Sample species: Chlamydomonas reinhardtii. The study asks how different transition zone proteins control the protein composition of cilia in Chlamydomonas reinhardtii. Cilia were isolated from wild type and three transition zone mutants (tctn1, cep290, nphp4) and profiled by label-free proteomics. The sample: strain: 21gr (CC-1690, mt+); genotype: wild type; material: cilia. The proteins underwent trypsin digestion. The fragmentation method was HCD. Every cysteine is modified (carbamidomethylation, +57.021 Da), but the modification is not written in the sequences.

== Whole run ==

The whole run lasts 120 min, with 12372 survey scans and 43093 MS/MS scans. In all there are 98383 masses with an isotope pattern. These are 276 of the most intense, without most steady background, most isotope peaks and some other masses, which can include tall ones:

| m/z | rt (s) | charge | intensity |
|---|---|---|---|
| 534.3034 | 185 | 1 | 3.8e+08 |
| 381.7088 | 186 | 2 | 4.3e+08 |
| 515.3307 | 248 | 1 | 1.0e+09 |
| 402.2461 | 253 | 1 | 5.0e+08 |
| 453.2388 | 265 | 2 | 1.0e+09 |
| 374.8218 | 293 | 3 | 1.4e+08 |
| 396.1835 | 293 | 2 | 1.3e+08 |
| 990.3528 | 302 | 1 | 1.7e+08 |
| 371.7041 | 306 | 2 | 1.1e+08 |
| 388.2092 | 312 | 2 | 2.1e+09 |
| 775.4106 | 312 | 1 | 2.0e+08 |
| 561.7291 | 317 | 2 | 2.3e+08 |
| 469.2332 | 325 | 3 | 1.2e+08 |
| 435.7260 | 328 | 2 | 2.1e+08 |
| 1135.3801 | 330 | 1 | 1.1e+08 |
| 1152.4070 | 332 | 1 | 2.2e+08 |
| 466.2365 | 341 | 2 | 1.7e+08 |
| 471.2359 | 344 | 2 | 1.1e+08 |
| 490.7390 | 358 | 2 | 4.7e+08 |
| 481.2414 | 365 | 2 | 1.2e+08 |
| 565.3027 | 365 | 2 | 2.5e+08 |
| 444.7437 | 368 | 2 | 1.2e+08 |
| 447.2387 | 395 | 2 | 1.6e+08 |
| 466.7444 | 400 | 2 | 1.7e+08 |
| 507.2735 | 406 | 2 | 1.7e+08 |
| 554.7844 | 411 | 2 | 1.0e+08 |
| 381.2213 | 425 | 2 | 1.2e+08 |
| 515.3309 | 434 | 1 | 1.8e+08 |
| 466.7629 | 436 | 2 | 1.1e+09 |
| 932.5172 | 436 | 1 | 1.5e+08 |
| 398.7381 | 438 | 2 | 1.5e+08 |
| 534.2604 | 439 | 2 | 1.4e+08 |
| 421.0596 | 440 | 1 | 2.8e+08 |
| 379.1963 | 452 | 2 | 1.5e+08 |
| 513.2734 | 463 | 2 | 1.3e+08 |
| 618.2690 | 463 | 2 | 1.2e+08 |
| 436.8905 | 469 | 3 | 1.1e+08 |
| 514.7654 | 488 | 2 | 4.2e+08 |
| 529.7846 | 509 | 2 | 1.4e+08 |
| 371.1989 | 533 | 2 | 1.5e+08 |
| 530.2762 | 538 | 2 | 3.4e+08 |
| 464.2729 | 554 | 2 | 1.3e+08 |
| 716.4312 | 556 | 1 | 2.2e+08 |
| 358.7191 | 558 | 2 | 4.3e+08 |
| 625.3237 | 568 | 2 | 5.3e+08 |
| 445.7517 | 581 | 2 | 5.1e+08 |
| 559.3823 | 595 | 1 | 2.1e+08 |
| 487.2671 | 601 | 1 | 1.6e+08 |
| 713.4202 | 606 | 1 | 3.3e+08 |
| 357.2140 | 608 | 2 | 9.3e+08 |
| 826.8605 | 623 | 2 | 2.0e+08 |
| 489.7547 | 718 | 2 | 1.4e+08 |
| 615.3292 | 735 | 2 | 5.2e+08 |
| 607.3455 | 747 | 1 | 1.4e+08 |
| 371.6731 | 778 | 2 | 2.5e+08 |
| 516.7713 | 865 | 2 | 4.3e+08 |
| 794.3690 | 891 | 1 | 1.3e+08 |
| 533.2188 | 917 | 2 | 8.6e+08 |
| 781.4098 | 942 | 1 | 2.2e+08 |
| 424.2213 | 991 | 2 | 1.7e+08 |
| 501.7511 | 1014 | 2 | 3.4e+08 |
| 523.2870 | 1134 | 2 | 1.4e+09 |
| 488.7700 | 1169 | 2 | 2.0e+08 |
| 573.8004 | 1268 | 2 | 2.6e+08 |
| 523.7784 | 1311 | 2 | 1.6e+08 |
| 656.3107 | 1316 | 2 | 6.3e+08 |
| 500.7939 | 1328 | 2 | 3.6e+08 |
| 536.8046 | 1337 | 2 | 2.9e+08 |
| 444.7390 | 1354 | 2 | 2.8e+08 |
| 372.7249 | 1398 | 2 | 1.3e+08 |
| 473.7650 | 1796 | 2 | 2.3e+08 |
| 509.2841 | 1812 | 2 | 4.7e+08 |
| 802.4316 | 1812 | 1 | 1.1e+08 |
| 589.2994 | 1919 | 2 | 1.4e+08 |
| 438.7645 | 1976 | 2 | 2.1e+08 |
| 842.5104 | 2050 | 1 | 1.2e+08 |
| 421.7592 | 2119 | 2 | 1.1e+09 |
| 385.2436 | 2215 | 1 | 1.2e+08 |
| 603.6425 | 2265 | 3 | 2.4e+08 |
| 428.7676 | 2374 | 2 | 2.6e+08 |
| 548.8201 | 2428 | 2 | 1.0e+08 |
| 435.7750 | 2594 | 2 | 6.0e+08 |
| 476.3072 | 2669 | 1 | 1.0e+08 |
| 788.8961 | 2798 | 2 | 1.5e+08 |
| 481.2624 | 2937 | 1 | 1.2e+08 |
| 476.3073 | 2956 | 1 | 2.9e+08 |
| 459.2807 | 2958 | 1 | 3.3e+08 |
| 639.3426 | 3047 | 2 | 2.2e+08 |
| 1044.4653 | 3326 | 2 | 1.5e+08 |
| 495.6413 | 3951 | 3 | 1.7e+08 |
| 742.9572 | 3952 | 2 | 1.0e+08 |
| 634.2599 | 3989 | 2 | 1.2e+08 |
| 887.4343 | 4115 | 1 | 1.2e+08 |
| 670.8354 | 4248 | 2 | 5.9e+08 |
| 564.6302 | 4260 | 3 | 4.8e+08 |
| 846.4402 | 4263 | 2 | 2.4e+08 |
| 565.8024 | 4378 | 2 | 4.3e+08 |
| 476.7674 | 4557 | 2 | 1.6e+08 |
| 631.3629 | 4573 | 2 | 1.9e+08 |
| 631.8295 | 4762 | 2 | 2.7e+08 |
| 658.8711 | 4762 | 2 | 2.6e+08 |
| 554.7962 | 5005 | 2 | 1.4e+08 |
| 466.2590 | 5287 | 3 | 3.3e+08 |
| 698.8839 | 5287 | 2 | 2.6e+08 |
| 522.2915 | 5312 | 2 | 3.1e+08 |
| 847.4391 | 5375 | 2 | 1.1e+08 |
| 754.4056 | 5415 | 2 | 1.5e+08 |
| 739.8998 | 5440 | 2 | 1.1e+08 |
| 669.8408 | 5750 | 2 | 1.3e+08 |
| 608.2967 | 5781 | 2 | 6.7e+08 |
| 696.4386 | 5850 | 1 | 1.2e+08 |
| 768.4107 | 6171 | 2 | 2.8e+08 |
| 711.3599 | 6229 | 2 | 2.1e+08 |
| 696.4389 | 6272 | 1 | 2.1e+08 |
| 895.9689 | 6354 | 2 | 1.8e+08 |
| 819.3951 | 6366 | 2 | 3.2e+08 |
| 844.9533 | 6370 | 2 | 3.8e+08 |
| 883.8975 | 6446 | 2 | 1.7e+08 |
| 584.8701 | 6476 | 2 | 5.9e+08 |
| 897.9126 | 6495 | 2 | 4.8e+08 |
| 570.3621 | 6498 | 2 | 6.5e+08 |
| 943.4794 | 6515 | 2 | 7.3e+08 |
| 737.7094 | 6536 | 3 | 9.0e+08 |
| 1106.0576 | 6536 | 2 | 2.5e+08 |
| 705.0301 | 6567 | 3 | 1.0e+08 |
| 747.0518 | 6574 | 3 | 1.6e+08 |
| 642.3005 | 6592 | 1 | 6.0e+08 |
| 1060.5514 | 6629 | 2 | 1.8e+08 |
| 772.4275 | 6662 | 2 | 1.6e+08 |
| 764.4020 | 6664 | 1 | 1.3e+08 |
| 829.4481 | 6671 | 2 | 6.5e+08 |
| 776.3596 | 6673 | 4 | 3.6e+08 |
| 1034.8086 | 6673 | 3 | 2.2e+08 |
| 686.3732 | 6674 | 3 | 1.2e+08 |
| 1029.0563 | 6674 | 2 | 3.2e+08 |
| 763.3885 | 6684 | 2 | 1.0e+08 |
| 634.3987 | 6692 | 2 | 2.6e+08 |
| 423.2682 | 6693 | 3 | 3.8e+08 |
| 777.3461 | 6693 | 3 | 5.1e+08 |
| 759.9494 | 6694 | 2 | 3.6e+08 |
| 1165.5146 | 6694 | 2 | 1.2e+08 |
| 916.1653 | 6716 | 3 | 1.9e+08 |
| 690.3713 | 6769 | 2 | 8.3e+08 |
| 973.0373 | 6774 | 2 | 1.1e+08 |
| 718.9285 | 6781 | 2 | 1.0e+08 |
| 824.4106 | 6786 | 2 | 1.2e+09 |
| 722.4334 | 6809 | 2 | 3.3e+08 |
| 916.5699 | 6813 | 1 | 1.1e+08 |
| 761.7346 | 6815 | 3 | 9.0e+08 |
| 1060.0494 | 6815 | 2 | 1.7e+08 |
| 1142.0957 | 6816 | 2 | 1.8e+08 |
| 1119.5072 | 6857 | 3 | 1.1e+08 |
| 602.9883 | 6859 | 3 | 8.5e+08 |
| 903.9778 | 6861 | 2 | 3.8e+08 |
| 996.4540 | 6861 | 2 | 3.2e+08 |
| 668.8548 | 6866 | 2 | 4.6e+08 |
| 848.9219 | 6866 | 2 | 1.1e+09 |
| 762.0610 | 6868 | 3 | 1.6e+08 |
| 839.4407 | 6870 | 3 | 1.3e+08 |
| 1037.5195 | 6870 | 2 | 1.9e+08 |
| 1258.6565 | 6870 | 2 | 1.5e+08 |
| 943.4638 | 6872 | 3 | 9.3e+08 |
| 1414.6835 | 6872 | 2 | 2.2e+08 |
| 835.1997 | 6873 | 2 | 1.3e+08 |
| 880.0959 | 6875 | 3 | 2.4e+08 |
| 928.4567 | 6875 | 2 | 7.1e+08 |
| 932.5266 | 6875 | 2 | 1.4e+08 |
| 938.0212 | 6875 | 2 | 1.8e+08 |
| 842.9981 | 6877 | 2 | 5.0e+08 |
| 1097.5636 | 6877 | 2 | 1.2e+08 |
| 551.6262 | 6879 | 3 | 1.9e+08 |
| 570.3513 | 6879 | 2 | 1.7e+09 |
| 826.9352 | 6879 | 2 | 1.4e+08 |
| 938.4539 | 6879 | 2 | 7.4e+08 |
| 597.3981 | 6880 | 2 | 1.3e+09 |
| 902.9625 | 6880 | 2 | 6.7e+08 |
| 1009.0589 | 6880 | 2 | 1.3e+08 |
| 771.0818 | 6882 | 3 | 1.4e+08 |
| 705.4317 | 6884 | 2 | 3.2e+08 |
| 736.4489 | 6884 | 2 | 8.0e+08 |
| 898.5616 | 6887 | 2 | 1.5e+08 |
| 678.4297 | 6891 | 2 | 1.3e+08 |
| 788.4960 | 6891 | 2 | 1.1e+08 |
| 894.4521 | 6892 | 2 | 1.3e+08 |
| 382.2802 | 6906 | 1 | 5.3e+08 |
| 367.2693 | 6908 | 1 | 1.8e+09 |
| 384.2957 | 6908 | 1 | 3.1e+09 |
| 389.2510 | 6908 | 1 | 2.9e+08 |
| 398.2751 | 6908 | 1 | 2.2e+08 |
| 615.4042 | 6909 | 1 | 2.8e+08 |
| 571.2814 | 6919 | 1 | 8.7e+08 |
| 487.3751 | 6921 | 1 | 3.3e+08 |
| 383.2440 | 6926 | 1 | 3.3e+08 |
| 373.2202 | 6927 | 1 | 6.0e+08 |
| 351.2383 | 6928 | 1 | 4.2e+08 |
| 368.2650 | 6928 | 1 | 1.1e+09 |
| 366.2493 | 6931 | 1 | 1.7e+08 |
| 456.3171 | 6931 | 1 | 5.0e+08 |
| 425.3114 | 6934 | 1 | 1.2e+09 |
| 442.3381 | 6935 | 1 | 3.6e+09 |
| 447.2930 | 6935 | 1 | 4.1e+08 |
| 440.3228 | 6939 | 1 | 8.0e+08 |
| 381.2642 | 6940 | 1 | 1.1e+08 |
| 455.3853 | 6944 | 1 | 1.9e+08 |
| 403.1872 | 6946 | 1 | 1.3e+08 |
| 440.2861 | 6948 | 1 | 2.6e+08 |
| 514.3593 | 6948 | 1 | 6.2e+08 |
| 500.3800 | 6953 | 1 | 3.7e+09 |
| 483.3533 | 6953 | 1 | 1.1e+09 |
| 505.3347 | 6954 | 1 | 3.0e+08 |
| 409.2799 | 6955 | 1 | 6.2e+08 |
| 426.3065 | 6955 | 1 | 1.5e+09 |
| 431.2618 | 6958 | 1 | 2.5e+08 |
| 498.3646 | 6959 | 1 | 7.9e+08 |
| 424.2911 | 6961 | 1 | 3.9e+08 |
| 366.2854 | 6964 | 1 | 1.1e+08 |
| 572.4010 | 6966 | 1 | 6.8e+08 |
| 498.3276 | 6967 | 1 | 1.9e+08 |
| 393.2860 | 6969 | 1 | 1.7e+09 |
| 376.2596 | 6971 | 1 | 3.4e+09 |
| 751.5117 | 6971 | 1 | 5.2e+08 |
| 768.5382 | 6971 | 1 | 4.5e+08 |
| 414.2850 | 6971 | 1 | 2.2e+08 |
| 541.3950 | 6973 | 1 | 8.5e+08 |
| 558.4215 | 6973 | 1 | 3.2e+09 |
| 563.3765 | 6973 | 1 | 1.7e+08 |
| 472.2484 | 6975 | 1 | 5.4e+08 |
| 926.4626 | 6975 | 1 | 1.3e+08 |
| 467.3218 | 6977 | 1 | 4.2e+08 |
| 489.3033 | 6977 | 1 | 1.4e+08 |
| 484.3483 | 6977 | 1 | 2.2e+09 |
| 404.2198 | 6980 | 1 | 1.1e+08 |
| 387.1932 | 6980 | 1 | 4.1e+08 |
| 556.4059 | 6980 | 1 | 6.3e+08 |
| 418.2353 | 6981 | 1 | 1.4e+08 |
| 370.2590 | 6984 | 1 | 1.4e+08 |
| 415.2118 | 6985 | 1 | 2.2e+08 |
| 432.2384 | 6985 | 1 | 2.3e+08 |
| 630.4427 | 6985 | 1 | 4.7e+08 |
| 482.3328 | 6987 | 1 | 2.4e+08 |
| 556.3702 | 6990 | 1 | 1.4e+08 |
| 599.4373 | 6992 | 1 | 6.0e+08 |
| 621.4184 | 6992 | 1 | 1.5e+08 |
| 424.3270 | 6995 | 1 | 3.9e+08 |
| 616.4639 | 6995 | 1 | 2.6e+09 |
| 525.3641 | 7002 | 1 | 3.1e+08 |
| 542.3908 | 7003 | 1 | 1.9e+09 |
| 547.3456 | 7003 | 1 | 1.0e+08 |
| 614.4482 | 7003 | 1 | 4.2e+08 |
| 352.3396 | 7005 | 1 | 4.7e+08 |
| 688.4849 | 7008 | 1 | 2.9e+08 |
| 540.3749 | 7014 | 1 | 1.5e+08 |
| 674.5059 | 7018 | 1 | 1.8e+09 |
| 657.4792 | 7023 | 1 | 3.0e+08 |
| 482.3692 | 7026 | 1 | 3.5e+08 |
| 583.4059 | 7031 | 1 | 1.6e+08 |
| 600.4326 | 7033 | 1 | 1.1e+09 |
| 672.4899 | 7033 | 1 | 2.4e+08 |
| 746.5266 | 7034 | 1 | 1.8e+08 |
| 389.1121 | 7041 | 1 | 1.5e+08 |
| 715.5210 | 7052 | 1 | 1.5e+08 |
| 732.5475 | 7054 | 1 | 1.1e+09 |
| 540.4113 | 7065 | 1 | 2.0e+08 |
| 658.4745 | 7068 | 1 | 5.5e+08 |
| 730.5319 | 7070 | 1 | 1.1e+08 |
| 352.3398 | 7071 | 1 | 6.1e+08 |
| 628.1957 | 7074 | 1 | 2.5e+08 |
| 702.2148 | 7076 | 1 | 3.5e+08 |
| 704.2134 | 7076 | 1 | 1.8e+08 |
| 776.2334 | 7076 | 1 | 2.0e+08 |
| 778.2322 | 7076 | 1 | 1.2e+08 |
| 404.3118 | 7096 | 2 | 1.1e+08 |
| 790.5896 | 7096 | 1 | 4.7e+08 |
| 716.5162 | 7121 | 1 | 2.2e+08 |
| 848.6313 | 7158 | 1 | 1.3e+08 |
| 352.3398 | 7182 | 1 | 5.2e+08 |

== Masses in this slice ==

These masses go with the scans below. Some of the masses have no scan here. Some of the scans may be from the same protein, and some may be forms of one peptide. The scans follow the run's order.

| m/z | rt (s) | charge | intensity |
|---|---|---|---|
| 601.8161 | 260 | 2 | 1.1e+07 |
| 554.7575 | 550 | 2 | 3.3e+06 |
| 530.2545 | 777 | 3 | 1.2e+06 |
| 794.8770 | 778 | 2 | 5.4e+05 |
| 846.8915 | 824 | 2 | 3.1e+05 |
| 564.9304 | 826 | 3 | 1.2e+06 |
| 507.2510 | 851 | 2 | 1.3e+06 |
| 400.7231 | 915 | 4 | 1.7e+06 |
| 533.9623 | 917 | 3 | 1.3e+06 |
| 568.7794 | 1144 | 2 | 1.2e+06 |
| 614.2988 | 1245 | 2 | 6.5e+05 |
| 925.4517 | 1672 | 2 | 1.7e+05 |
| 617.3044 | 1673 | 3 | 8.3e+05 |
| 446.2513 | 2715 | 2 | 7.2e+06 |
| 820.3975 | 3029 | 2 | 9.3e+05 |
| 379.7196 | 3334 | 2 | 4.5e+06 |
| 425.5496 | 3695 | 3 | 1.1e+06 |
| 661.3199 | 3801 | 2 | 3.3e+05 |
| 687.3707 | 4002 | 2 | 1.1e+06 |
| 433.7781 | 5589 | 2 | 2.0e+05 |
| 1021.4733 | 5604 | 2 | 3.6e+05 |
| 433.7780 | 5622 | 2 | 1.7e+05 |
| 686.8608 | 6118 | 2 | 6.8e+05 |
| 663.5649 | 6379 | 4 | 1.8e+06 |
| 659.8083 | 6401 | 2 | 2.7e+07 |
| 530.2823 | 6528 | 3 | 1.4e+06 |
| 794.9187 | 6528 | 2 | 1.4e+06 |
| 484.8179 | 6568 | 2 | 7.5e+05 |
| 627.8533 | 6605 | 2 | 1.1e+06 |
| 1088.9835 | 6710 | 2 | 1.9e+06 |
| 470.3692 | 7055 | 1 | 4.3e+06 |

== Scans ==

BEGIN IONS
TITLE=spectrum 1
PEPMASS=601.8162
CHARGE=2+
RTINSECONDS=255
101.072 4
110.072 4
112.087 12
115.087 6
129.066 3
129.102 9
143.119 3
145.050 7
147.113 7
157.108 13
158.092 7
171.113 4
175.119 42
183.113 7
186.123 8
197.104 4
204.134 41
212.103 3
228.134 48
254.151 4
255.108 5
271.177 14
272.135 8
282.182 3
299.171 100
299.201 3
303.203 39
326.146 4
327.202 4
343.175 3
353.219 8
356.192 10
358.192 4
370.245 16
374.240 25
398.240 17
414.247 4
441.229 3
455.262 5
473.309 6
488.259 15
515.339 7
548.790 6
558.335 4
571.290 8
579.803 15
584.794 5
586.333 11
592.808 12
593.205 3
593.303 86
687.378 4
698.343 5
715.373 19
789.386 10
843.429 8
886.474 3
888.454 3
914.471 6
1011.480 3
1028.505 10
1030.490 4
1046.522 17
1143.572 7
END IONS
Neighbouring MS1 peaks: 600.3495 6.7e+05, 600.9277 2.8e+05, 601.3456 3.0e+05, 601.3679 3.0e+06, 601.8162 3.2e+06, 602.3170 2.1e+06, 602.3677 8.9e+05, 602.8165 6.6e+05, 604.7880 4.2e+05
Possible sequences:
#1 RNSSNELLNR	favoured
Protein: Guanylate cyclase domain-containing protein (CHLRE_10g431250v5, A0A2K3D9W4), if the peptide is right
Peak annotations:
112.087,R-NH3 immonium
157.108,y1-H2O
158.092,y1-NH3
175.119,y1
272.135,y2-NH3
592.808,parent-H2O 2+
593.303,parent-NH3 2+
886.474,a8
914.471,b8
1011.480,b9-NH3
1028.505,b9
1046.522,y9

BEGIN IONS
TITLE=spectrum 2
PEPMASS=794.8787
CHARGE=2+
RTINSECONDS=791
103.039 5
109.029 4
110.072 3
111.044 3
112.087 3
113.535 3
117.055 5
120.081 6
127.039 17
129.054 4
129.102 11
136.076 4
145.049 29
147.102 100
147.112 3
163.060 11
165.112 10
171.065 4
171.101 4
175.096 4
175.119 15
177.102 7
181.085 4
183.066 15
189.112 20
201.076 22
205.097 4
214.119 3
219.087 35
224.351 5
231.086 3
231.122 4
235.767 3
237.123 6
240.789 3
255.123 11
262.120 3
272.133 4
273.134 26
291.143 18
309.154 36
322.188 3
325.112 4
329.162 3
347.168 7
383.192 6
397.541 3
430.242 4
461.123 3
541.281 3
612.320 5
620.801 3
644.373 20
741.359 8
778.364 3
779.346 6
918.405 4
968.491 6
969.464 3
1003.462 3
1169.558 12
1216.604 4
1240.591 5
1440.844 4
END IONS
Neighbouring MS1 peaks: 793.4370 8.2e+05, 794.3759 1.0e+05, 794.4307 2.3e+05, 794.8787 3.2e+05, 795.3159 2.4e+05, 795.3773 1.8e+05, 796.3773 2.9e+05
Possible sequences:
#1 GFGSAGGSGAVEAGHTAR	probable
Protein: Polycystin cation channel PKD1/PKD2 domain-containing protein (CHLRE_12g539650v5, A0A2K3D706)
Peak annotations:
110.072,H immonium
112.087,R-NH3 immonium
120.081,F immonium
175.119,y1
177.102,a2
205.097,b2
262.120,b3
541.281,y5
612.320,y6
620.801,y14 2+
741.359,y7
968.491,y10
1169.558,y13
1240.591,y14

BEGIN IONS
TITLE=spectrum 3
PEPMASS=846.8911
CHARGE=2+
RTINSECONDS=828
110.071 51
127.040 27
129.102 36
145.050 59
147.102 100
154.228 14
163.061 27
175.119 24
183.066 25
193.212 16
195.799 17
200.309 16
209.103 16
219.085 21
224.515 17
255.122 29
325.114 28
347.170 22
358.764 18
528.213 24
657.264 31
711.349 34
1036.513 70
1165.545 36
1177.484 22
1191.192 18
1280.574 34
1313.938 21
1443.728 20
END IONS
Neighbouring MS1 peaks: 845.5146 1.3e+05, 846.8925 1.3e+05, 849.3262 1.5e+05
Possible sequences:
#1 FGAHDEPIDSNPHTR	probable
Protein: Uncharacterized protein (CHLRE_12g497200v5, A8JGM3)
Peak annotations:
110.071,H immonium
175.119,y1
528.213,b5
657.264,b6
711.349,y6
1036.513,y9
1165.545,y10
1280.574,b12

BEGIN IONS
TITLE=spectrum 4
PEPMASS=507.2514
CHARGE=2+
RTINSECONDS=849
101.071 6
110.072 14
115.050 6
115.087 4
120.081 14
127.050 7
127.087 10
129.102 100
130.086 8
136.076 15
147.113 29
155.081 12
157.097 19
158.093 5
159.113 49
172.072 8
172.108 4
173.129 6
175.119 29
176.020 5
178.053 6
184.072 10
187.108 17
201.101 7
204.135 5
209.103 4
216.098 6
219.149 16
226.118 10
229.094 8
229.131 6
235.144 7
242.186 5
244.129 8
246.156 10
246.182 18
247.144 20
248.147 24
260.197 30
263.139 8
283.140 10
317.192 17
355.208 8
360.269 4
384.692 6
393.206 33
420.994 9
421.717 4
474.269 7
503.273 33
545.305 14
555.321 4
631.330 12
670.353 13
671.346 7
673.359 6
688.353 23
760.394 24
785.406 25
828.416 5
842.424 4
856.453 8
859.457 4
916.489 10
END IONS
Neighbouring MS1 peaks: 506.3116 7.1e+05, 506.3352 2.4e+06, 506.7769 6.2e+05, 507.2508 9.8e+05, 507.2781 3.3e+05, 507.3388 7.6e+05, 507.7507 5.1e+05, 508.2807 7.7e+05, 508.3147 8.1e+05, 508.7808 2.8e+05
Possible sequences:
#1 GGGGPGQWAAR	secure
Protein: Polycystin cation channel PKD1/PKD2 domain-containing protein (CHLRE_12g539650v5, A0A2K3D706)
Peak annotations:
101.071,Q immonium
115.050,b2
158.093,y1-NH3
172.072,b3
175.119,y1
229.094,b4
229.131,y2-NH3
246.156,y2
283.140,int(PGQ)
317.192,y3
384.692,y7-NH3 2+
393.206,y7 2+
421.717,y8 2+
503.273,y4
631.330,y5
688.353,y6
785.406,y7
842.424,y8

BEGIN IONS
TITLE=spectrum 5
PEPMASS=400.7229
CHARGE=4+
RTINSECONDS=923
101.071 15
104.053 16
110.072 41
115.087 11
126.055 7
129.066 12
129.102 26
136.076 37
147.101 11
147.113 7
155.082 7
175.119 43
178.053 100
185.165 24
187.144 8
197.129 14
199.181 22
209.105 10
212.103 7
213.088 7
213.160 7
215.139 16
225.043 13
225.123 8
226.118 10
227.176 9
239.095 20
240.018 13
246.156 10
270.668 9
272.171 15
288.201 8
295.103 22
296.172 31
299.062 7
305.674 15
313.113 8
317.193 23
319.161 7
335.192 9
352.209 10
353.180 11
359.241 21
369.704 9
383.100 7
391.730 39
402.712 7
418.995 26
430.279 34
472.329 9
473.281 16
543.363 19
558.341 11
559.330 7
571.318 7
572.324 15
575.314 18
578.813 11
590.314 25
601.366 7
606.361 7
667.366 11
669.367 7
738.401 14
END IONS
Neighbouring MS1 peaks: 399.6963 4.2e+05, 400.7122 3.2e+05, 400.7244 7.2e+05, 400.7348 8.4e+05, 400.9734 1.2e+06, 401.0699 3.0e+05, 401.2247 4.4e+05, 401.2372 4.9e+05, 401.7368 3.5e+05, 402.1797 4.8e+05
Possible sequences:
#1 LPQHATTIAGHGQIR	probable
Protein: Uncharacterized protein (CHLRE_12g497200v5, A8JGM3)
Peak annotations:
101.071,Q immonium
110.072,H immonium
175.119,y1
288.201,y2
305.674,y5 2+
369.704,y7 2+
473.281,y4
667.366,y6
738.401,y7

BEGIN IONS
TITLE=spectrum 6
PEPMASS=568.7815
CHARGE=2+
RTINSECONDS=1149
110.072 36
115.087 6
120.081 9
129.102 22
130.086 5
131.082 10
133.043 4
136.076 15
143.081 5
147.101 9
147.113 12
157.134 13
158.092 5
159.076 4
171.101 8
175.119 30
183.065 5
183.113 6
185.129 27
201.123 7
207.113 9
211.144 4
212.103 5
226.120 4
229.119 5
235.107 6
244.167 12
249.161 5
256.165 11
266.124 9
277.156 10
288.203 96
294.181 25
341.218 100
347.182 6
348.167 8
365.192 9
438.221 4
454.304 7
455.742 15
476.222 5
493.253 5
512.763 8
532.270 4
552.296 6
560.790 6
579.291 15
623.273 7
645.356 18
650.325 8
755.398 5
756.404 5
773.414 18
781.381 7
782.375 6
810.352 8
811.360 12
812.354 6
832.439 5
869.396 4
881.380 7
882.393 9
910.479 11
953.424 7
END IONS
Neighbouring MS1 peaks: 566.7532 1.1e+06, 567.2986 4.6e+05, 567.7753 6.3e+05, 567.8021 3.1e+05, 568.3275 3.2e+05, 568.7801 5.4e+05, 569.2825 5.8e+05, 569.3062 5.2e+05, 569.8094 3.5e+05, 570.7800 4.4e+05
Possible sequences:
#1 LAAACAPGYSR	secure
Protein: Polycystin cation channel PKD1/PKD2 domain-containing protein (CHLRE_12g539650v5, A0A2K3D706)
Peak annotations:
133.043,C(cam) immonium
136.076,Y immonium
157.134,a2
158.092,y1-NH3
175.119,y1
185.129,b2
256.165,b3
579.291,y5
650.325,y6
810.352,y7
881.380,y8
Probable co-eluting peptide: LNHQLEDLR (2+), giving y2 288.203, b3 365.192, b4 493.253, y4 532.270, y5 645.356, y6 773.414, y7 910.479

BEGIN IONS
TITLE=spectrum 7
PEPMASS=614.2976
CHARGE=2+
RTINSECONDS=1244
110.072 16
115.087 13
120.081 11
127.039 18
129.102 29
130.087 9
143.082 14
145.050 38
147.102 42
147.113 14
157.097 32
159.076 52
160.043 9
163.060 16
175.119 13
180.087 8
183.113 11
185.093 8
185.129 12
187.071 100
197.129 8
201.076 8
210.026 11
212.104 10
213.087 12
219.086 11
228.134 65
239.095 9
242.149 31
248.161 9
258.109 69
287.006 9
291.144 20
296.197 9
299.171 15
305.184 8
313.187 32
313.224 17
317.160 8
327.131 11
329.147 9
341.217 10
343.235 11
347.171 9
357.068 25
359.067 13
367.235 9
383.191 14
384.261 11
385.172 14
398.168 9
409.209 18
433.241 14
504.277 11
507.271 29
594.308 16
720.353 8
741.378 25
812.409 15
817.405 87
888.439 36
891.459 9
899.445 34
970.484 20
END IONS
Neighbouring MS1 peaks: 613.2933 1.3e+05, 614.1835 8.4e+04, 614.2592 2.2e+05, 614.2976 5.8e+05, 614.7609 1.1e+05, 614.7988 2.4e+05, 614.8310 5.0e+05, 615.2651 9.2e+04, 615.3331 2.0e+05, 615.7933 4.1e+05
Possible sequences:
#1 DAAASAFSTTSAK	secure
Protein: Polycystin cation channel PKD1/PKD2 domain-containing protein (CHLRE_12g539650v5, A0A2K3D706)
Peak annotations:
120.081,F immonium
129.102,y1-H2O
130.087,y1-NH3
147.113,y1
159.076,a2
187.071,b2
258.109,b3
305.184,y3
329.147,b4
398.168,b5-H2O
507.271,y5
594.308,y6
741.378,y7
812.409,y8
899.445,y9
970.484,y10
Probable co-eluting peptide: VGALAPSEASAGAK (2+), giving b2 157.097, b3 228.134, b4 341.217, y5 433.241, y6 504.277, y8 720.353, y9 817.405, y10 888.439

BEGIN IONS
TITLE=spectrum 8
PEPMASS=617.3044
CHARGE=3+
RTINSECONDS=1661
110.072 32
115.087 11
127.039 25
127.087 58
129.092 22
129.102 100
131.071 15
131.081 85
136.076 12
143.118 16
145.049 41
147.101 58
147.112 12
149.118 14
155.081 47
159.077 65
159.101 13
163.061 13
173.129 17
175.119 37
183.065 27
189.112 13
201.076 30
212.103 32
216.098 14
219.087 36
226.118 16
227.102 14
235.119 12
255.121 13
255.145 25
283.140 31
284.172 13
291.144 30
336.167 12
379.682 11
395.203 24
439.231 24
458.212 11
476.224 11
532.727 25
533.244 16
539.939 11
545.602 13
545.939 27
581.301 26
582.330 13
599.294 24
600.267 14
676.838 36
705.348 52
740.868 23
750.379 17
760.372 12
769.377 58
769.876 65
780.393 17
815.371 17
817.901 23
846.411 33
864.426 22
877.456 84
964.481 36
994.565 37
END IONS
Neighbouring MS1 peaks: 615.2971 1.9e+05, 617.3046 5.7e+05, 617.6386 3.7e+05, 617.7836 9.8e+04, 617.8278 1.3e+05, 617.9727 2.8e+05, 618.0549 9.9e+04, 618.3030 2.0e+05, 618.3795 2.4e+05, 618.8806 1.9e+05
Possible sequences:
#1 SAGPGAGPGPHSPGAASVYGR	secure
Protein: Uncharacterized protein (CHLRE_12g497200v5, A8JGM3)
Peak annotations:
110.072,H immonium
131.081,a2
136.076,Y immonium
159.077,b2
175.119,y1
212.103,int(GPG)
216.098,b3
226.118,int(AGP)
283.140,int(AGPG)
395.203,y3
439.231,y9 2+
476.224,int(PGPHS)
545.602,y18 3+
581.301,y5
676.838,y14 2+
705.348,y15 2+
740.868,y16 2+
760.372,y17-H2O 2+
769.377,y17 2+
769.876,y17 2+ iso1
780.393,y8
817.901,y18 2+
846.411,y19 2+
877.456,y9
964.481,y10

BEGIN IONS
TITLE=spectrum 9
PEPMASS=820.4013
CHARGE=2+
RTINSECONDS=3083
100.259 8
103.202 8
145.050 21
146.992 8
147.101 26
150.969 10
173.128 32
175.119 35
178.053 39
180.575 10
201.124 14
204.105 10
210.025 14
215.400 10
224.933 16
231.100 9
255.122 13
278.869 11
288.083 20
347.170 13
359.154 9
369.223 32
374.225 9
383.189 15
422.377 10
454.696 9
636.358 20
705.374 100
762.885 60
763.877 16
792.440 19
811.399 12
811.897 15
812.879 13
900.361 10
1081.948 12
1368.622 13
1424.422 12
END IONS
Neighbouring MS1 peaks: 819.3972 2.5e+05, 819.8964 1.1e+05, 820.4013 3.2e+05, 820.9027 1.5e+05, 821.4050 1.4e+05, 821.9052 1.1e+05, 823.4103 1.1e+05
Possible sequences: no reliable match

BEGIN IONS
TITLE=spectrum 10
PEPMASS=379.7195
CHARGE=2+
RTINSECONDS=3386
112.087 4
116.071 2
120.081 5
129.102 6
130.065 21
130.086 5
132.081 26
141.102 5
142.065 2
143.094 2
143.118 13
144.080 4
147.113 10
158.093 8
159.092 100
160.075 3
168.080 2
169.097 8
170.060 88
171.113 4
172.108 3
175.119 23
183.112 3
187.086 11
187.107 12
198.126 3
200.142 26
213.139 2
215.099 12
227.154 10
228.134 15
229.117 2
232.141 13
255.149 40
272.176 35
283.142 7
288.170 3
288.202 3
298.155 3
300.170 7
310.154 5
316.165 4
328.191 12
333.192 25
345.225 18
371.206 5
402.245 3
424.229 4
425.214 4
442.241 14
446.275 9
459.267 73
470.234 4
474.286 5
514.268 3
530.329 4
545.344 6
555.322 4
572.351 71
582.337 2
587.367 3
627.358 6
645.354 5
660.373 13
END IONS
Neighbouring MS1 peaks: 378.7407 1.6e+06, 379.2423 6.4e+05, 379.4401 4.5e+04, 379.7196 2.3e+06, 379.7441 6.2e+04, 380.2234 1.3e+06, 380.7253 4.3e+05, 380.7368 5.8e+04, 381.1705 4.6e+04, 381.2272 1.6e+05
Possible sequences:
#1 WLGGAVR	secure
Protein: Polycystin cation channel PKD1/PKD2 domain-containing protein (CHLRE_12g539650v5, A0A2K3D706)
Peak annotations:
112.087,R-NH3 immonium
143.118,int(LG-CO)
158.093,y1-NH3
159.092,W immonium
171.113,int(LG)
175.119,y1
228.134,int(LGG)
272.176,a2
300.170,b2
345.225,y3
371.206,parent-NH3 2+
402.245,y4
442.241,y5-NH3
459.267,y5
555.322,y6-NH3
572.351,y6

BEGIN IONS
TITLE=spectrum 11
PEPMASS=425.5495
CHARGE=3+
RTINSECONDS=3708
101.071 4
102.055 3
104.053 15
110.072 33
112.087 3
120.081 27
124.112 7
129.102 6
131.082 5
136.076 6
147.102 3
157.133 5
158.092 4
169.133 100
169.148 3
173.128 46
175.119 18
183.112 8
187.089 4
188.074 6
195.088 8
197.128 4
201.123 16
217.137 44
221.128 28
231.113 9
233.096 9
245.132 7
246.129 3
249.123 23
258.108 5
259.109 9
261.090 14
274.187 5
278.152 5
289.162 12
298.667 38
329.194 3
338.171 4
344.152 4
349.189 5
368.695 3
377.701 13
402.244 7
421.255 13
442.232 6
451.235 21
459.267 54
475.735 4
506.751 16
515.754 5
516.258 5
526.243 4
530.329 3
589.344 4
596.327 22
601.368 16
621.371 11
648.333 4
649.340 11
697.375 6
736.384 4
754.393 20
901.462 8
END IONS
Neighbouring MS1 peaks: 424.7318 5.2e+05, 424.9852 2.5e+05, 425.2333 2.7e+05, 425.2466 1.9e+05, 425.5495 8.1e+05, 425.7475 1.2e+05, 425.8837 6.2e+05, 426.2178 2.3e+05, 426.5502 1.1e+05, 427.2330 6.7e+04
Possible sequences: unidentified

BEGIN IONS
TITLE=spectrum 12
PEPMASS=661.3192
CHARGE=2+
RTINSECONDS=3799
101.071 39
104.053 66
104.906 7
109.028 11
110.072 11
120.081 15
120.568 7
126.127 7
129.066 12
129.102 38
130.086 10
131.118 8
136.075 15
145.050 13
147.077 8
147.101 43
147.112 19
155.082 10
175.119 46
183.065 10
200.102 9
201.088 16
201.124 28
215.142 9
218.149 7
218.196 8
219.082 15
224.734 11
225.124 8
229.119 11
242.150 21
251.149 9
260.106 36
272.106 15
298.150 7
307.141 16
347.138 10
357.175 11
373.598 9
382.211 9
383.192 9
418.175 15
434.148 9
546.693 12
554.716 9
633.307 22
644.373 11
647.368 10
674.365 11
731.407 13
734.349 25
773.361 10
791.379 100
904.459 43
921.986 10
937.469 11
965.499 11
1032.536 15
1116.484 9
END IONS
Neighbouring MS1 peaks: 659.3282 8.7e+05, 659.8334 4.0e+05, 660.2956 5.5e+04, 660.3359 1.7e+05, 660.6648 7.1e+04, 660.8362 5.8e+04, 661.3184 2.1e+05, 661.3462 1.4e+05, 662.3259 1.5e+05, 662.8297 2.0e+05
Possible sequences:
#1 ASMQLGTGGASWR	probable
Protein: Polycystin cation channel PKD1/PKD2 domain-containing protein (CHLRE_12g539650v5, A0A2K3D706)
Peak annotations:
101.071,Q immonium
104.053,M immonium
175.119,y1
272.106,b3-H2O
347.138,int(SMQ)
418.175,b4
633.307,y6
734.349,y7
773.361,y8-H2O
791.379,y8
904.459,y9
1032.536,y10

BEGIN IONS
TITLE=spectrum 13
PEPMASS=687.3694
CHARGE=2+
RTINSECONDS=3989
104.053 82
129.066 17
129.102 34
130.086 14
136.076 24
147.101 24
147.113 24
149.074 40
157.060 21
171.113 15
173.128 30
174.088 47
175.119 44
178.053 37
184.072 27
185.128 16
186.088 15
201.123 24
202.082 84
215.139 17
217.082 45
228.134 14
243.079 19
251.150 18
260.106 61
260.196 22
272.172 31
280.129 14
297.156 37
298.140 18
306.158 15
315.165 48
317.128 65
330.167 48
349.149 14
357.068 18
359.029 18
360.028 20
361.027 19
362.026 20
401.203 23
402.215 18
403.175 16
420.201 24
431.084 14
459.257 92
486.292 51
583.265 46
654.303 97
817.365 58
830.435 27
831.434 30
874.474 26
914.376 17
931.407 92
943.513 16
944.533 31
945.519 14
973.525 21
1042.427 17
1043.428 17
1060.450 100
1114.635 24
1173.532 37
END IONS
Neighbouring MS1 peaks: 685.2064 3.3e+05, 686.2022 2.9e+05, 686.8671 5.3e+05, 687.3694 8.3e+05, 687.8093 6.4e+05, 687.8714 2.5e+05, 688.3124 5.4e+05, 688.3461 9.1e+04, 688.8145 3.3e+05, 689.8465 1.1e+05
Possible sequences:
#1 TDLAVEMKPEIK	probable
#2 MQGIIGSNLPSQK as its M+1 isotope	outside chance
Protein: Uncharacterized protein (CHLRE_12g497200v5, A8JGM3)
Peak annotations for the first candidate:
104.053,M immonium
129.102,y1-H2O
130.086,y1-NH3
147.113,y1
217.082,b2
260.196,y2
330.167,b3
401.203,b4
486.292,y4
874.474,y7
Probable co-eluting peptide: NSLENYAYNMR (2+), giving y1 175.119, b2 202.082, y2 306.158, b3 315.165, y3 420.201, y4 583.265, y5 654.303, y6 817.365, y7 931.407, y8 1060.450, y9 1173.532

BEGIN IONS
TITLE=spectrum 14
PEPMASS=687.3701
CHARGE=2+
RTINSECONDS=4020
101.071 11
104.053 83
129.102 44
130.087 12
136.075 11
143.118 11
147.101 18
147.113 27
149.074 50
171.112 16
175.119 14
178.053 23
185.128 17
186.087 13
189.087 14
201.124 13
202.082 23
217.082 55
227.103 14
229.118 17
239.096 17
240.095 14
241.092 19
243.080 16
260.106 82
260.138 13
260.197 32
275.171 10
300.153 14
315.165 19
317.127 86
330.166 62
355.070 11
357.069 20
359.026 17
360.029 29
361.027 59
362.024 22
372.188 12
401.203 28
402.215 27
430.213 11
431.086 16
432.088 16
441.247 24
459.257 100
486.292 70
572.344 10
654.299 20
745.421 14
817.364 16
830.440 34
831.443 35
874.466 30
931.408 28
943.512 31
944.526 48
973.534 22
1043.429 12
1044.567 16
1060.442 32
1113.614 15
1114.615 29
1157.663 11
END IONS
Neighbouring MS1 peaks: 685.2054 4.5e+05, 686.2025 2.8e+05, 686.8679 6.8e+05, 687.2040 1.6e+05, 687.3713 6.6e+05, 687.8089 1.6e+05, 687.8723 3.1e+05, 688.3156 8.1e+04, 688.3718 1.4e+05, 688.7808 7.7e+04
The same precursor as scan 13. Shared peaks include scan 13's b2, b3, b4, y1, y2, y4 and y7.
Possible sequences:
#1 TDLAVEMKPEIK	secure
Protein: Uncharacterized protein (CHLRE_12g497200v5, A8JGM3)
Peak annotations:
104.053,M immonium
129.102,y1-H2O
130.087,y1-NH3
147.113,y1
189.087,a2
217.082,b2
260.197,y2
300.153,int(DLA)
330.166,b3
401.203,b4
486.292,y4
745.421,y6
874.466,y7
973.534,y8
1044.567,y9
1157.663,y10
Probable co-eluting peptide: MQGIIGSNLPSQK (2+), giving b2 260.106, y2 275.171, b3 317.127, b4 430.213, y4 459.257, y8 830.440

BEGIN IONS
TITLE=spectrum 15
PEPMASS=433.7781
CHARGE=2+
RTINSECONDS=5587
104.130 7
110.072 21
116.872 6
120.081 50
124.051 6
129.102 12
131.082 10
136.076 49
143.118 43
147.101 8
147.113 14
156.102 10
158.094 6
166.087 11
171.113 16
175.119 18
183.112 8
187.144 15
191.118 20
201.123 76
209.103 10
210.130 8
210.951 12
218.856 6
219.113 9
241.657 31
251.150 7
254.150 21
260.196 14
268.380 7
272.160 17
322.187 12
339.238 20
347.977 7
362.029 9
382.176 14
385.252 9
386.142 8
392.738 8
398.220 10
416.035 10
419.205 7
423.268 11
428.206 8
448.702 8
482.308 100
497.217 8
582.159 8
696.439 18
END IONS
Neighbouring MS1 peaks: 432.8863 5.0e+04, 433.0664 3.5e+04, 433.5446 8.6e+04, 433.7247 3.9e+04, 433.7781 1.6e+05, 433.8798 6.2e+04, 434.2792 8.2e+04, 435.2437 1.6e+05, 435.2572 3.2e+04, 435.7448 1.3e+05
Possible sequences:
#1 GLTLPPLR	probable
Protein: Polycystin cation channel PKD1/PKD2 domain-containing protein (CHLRE_12g539650v5, A0A2K3D706)
Peak annotations:
143.118,a2
158.094,y1-NH3
171.113,b2
175.119,y1
241.657,y4 2+
254.150,b3-H2O
272.160,b3
482.308,y4
696.439,y6

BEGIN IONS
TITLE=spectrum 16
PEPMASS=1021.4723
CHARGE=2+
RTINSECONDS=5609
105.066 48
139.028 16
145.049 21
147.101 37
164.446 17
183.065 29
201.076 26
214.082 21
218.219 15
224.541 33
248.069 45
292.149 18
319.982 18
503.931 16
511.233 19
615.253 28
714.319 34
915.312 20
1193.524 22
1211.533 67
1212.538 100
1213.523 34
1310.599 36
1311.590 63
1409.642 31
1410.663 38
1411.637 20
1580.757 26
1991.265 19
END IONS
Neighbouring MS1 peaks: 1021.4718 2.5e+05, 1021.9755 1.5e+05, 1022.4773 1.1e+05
Possible sequences: no confident match

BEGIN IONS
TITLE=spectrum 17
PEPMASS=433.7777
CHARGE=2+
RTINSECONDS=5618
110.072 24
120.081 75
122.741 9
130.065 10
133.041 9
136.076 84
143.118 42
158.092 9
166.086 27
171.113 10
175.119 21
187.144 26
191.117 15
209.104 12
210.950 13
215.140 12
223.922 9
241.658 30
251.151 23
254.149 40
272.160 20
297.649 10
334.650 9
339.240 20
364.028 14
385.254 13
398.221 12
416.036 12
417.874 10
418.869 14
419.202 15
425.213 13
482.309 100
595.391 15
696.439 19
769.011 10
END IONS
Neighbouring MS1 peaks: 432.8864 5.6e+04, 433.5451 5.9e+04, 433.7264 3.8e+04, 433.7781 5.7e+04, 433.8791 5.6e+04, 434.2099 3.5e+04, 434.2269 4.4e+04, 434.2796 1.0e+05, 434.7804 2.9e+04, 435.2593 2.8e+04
The same precursor as scan 15. The peaks in common include that scan's b2, b3, y1, y4, y4 2+ and y6.
Possible sequences:
#1 GLTLPPLR	probable
Protein: Polycystin cation channel PKD1/PKD2 domain-containing protein (CHLRE_12g539650v5, A0A2K3D706)
Peak annotations:
143.118,a2
158.092,y1-NH3
171.113,b2
175.119,y1
241.658,y4 2+
254.149,b3-H2O
272.160,b3
385.254,y3
482.309,y4
595.391,y5
696.439,y6

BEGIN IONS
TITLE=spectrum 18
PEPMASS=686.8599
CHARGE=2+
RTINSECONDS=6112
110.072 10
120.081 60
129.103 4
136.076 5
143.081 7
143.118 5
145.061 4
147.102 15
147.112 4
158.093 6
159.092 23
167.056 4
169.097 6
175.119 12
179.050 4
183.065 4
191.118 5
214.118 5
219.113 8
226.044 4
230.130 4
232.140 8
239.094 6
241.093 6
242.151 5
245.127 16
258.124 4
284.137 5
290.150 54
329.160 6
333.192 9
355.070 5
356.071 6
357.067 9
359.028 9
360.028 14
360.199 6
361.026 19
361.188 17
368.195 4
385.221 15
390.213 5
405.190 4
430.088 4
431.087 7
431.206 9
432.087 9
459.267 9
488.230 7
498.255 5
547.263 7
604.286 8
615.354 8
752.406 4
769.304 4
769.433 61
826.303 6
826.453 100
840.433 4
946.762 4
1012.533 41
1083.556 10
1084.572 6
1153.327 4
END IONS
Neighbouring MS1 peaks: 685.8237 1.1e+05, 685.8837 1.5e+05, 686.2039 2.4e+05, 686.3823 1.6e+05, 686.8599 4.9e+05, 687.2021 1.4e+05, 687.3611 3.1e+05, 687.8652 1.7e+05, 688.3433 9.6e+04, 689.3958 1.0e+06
Possible sequences:
#1 AAFAWGPGGVVQGR	secure
Protein: Polycystin cation channel PKD1/PKD2 domain-containing protein (CHLRE_12g539650v5, A0A2K3D706)
Peak annotations:
120.081,F immonium
143.081,b2
158.093,y1-NH3
159.092,W immonium
175.119,y1
191.118,int(AF-CO)
214.118,int(GGV)
219.113,int(AF)
230.130,int(AW-CO)
232.140,y2
258.124,int(AW)
290.150,b3
333.192,a4
360.199,y3
361.188,b4
385.221,y8 2+
405.190,int(FAW)
459.267,y4
498.255,y10-NH3 2+
547.263,b5
604.286,b6
615.354,y6
752.406,y8-NH3
769.433,y8
826.453,y9
1012.533,y10

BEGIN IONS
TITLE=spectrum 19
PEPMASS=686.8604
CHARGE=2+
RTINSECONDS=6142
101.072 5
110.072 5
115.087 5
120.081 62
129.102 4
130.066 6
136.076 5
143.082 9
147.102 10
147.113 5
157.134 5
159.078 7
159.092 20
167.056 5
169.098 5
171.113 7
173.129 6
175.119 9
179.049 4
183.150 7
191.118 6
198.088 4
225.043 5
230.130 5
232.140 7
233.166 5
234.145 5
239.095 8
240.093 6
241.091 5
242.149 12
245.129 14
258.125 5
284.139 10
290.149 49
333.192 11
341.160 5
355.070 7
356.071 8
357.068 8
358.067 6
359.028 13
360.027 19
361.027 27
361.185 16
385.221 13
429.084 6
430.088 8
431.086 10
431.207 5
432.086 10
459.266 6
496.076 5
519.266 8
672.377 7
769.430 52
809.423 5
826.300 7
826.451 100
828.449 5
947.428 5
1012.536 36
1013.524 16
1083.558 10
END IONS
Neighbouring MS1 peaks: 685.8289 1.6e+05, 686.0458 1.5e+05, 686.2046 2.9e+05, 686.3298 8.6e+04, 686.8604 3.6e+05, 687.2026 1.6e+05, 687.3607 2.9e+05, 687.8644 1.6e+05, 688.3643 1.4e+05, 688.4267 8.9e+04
Same precursor as scan 18. Recurring here: scan 18's b4, y1, y2, y4, y8, y8 2+, y9 and y10.
Possible sequences:
#1 AAFAWGPGGVVQGR	secure
Protein: Polycystin cation channel PKD1/PKD2 domain-containing protein (CHLRE_12g539650v5, A0A2K3D706)
Peak annotations:
101.072,Q immonium
115.087,a2
120.081,F immonium
143.082,b2
159.092,W immonium
175.119,y1
230.130,int(AW-CO)
232.140,y2
258.125,int(AW)
290.149,b3
333.192,a4
341.160,int(WGP)
361.185,b4
385.221,y8 2+
459.266,y4
672.377,y7
769.430,y8
809.423,y9-NH3
826.451,y9
1012.536,y10
1013.524,b11
1083.558,y11

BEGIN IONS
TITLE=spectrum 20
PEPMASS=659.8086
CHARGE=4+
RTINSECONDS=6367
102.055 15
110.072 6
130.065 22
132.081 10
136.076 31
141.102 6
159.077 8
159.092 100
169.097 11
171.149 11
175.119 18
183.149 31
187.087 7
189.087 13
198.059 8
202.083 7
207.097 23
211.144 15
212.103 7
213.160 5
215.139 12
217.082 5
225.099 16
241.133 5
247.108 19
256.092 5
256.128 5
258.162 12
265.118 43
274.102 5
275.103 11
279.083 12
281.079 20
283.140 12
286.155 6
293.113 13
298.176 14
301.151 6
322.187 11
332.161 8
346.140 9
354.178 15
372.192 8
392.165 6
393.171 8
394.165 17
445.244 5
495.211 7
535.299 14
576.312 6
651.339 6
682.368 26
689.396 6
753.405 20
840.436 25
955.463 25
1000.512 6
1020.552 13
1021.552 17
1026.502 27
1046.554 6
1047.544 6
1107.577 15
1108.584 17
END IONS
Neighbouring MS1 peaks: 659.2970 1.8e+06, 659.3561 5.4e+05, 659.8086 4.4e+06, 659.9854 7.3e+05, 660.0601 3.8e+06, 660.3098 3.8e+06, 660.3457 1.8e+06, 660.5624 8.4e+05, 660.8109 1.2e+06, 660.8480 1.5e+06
Possible sequences: unknown
A peptide near this m/z would explain some peaks: EYADSAFNVFR (2+), giving y1 175.119, b2 293.113, y2 322.187, y4 535.299, y5 682.368, y6 753.405, y7 840.436, y8 955.463, y9 1026.502

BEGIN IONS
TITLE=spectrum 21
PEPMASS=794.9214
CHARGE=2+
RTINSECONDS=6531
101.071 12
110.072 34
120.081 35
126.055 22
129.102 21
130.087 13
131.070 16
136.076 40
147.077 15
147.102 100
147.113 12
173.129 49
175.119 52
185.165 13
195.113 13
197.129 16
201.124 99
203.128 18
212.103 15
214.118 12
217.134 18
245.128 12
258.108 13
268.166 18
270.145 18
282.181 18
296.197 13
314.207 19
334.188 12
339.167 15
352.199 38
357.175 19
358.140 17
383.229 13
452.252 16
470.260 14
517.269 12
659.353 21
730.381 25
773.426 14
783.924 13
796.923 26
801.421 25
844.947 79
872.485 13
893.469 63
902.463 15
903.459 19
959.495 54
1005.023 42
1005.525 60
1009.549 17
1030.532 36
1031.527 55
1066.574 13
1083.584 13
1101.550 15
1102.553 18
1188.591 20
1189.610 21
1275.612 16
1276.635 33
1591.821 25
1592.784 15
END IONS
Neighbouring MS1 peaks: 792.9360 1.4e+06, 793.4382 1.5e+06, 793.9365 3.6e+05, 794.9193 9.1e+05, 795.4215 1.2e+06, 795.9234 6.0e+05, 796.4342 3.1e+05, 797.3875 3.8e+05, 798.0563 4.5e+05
Possible sequences:
#1 SLLSSAAGTAAAAAAAER	secure
Protein: Polycystin cation channel PKD1/PKD2 domain-containing protein (CHLRE_12g539650v5, A0A2K3D706)
Peak annotations:
173.129,a2
175.119,y1
201.124,b2
214.118,int(AAA)
296.197,b3-H2O
314.207,b3
383.229,b4-H2O
470.260,b5-H2O
517.269,y5
659.353,y7
730.381,y8
801.421,y9
902.463,y10
959.495,y11
1030.532,y12
1101.550,y13
1102.553,y13 iso1
1188.591,y14
1275.612,y15

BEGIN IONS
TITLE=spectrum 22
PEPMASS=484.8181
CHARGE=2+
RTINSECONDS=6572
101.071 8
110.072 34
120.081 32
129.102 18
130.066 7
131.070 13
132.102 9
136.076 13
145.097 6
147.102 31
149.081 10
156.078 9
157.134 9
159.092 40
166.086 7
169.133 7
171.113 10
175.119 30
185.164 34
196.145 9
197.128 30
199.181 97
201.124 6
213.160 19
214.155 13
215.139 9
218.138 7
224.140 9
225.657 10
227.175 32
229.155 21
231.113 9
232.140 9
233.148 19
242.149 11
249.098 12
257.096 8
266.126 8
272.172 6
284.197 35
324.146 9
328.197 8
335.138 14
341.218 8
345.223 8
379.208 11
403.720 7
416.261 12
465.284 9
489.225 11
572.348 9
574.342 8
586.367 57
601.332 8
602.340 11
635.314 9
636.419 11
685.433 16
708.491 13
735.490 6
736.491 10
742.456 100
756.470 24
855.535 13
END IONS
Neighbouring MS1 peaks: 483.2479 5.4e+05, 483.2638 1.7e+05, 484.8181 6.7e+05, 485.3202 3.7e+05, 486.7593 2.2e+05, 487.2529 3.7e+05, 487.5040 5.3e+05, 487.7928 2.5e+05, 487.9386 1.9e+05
Possible sequences:
#1 LLGVGLALGR	secure
Protein: Polycystin cation channel PKD1/PKD2 domain-containing protein (CHLRE_12g539650v5, A0A2K3D706)
Peak annotations:
175.119,y1
199.181,a2
227.175,b2
232.140,y2
242.149,int(GLA)
284.197,b3
328.197,y3-NH3
341.218,int(VGLA)
345.223,y3
416.261,y4
586.367,y6
685.433,y7
742.456,y8
855.535,y9

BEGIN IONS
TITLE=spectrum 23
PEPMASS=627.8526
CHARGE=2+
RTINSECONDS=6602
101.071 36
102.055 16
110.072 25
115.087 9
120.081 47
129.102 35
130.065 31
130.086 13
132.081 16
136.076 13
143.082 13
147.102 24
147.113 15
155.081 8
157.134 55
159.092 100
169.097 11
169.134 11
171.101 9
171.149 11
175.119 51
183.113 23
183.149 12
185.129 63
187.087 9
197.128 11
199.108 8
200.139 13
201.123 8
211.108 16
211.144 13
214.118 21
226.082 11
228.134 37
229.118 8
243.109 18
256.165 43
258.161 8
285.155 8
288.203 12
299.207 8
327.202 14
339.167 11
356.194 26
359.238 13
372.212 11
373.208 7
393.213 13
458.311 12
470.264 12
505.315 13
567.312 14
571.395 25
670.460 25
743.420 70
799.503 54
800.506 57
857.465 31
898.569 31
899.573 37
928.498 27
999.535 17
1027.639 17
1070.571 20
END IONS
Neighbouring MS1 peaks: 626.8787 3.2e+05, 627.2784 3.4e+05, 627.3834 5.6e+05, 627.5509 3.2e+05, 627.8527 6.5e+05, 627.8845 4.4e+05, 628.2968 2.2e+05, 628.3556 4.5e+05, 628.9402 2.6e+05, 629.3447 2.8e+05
Possible sequences:
#1 ALAAANPTAWLR	secure
Protein: Polycystin cation channel PKD1/PKD2 domain-containing protein (CHLRE_12g539650v5, A0A2K3D706)
Peak annotations:
157.134,a2
159.092,W immonium
175.119,y1
185.129,b2
214.118,int(AAA)
256.165,b3
288.203,y2
299.207,a4
327.202,b4
372.212,y6 2+
743.420,y6
857.465,y7
928.498,y8
999.535,y9
1070.571,y10
Probable co-eluting peptide: LNQVEVIVALR (2+), giving b2 228.134, b3 356.194, y3 359.238, y4 458.311, y5 571.395, y6 670.460, y7 799.503, y8 898.569

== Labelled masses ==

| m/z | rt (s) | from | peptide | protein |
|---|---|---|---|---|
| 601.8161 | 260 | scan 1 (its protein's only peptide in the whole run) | RNSSNELLNR (uncertain) | Guanylate cyclase domain-containing protein (A0A2K3D9W4), if the peptide is right (rests on one peptide) |
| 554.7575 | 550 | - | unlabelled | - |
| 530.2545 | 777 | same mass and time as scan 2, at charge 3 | GFGSAGGSGAVEAGHTAR | Polycystin cation channel PKD1/PKD2 domain-containing protein (A0A2K3D706) |
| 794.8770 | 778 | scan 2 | GFGSAGGSGAVEAGHTAR | Polycystin cation channel PKD1/PKD2 domain-containing protein (A0A2K3D706) |
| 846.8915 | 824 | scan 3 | FGAHDEPIDSNPHTR | Uncharacterized protein (A8JGM3) |
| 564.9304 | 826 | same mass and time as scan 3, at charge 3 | FGAHDEPIDSNPHTR | Uncharacterized protein (A8JGM3) |
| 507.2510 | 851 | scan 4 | GGGGPGQWAAR | Polycystin cation channel PKD1/PKD2 domain-containing protein (A0A2K3D706) |
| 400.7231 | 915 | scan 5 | LPQHATTIAGHGQIR | Uncharacterized protein (A8JGM3) |
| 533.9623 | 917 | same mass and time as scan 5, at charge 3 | LPQHATTIAGHGQIR | Uncharacterized protein (A8JGM3) |
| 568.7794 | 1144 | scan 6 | LAAACAPGYSR | Polycystin cation channel PKD1/PKD2 domain-containing protein (A0A2K3D706) |
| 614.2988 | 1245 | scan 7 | DAAASAFSTTSAK | Polycystin cation channel PKD1/PKD2 domain-containing protein (A0A2K3D706) |
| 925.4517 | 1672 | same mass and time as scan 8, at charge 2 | SAGPGAGPGPHSPGAASVYGR | Uncharacterized protein (A8JGM3) |
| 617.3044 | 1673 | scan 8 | SAGPGAGPGPHSPGAASVYGR | Uncharacterized protein (A8JGM3) |
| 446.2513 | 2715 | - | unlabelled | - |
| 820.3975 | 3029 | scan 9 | unlabelled | - |
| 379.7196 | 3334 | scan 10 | WLGGAVR | Polycystin cation channel PKD1/PKD2 domain-containing protein (A0A2K3D706) |
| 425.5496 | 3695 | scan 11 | unlabelled | - |
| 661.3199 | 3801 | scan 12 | ASMQLGTGGASWR | Polycystin cation channel PKD1/PKD2 domain-containing protein (A0A2K3D706) |
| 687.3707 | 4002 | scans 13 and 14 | TDLAVEMKPEIK | Uncharacterized protein (A8JGM3) |
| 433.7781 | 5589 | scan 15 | GLTLPPLR | Polycystin cation channel PKD1/PKD2 domain-containing protein (A0A2K3D706) |
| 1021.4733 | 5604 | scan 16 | unlabelled | - |
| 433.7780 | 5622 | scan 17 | GLTLPPLR | Polycystin cation channel PKD1/PKD2 domain-containing protein (A0A2K3D706) |
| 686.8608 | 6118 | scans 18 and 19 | AAFAWGPGGVVQGR | Polycystin cation channel PKD1/PKD2 domain-containing protein (A0A2K3D706) |
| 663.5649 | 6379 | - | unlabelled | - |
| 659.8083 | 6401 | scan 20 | unlabelled | - |
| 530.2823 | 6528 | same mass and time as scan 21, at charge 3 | SLLSSAAGTAAAAAAAER | Polycystin cation channel PKD1/PKD2 domain-containing protein (A0A2K3D706) |
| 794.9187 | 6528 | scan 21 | SLLSSAAGTAAAAAAAER | Polycystin cation channel PKD1/PKD2 domain-containing protein (A0A2K3D706) |
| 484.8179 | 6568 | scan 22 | LLGVGLALGR | Polycystin cation channel PKD1/PKD2 domain-containing protein (A0A2K3D706) |
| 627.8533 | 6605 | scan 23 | ALAAANPTAWLR | Polycystin cation channel PKD1/PKD2 domain-containing protein (A0A2K3D706) |
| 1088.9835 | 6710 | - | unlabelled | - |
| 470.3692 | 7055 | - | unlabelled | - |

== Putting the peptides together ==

- Scans 2, 4, 6, 7, 10, 12, 15, 17, 18, 19, 21, 22 and 23: 11 peptides of Polycystin cation channel PKD1/PKD2 domain-containing protein (CHLRE_12g539650v5, A0A2K3D706). These scans cover residues 843-860, 1666-1678, 1861-1867, 1964-1974, 2125-2138, 2300-2309, 2895-2905, 3021-3032, 3150-3162, 3170-3187 and 3295-3302 of its 4828 residues.
- Scans 3, 5, 8, 13 and 14: 4 peptides of Uncharacterized protein (CHLRE_12g497200v5, A8JGM3). These scans cover residues 79-90, 293-307, 414-434 and 723-737 of its 739 residues.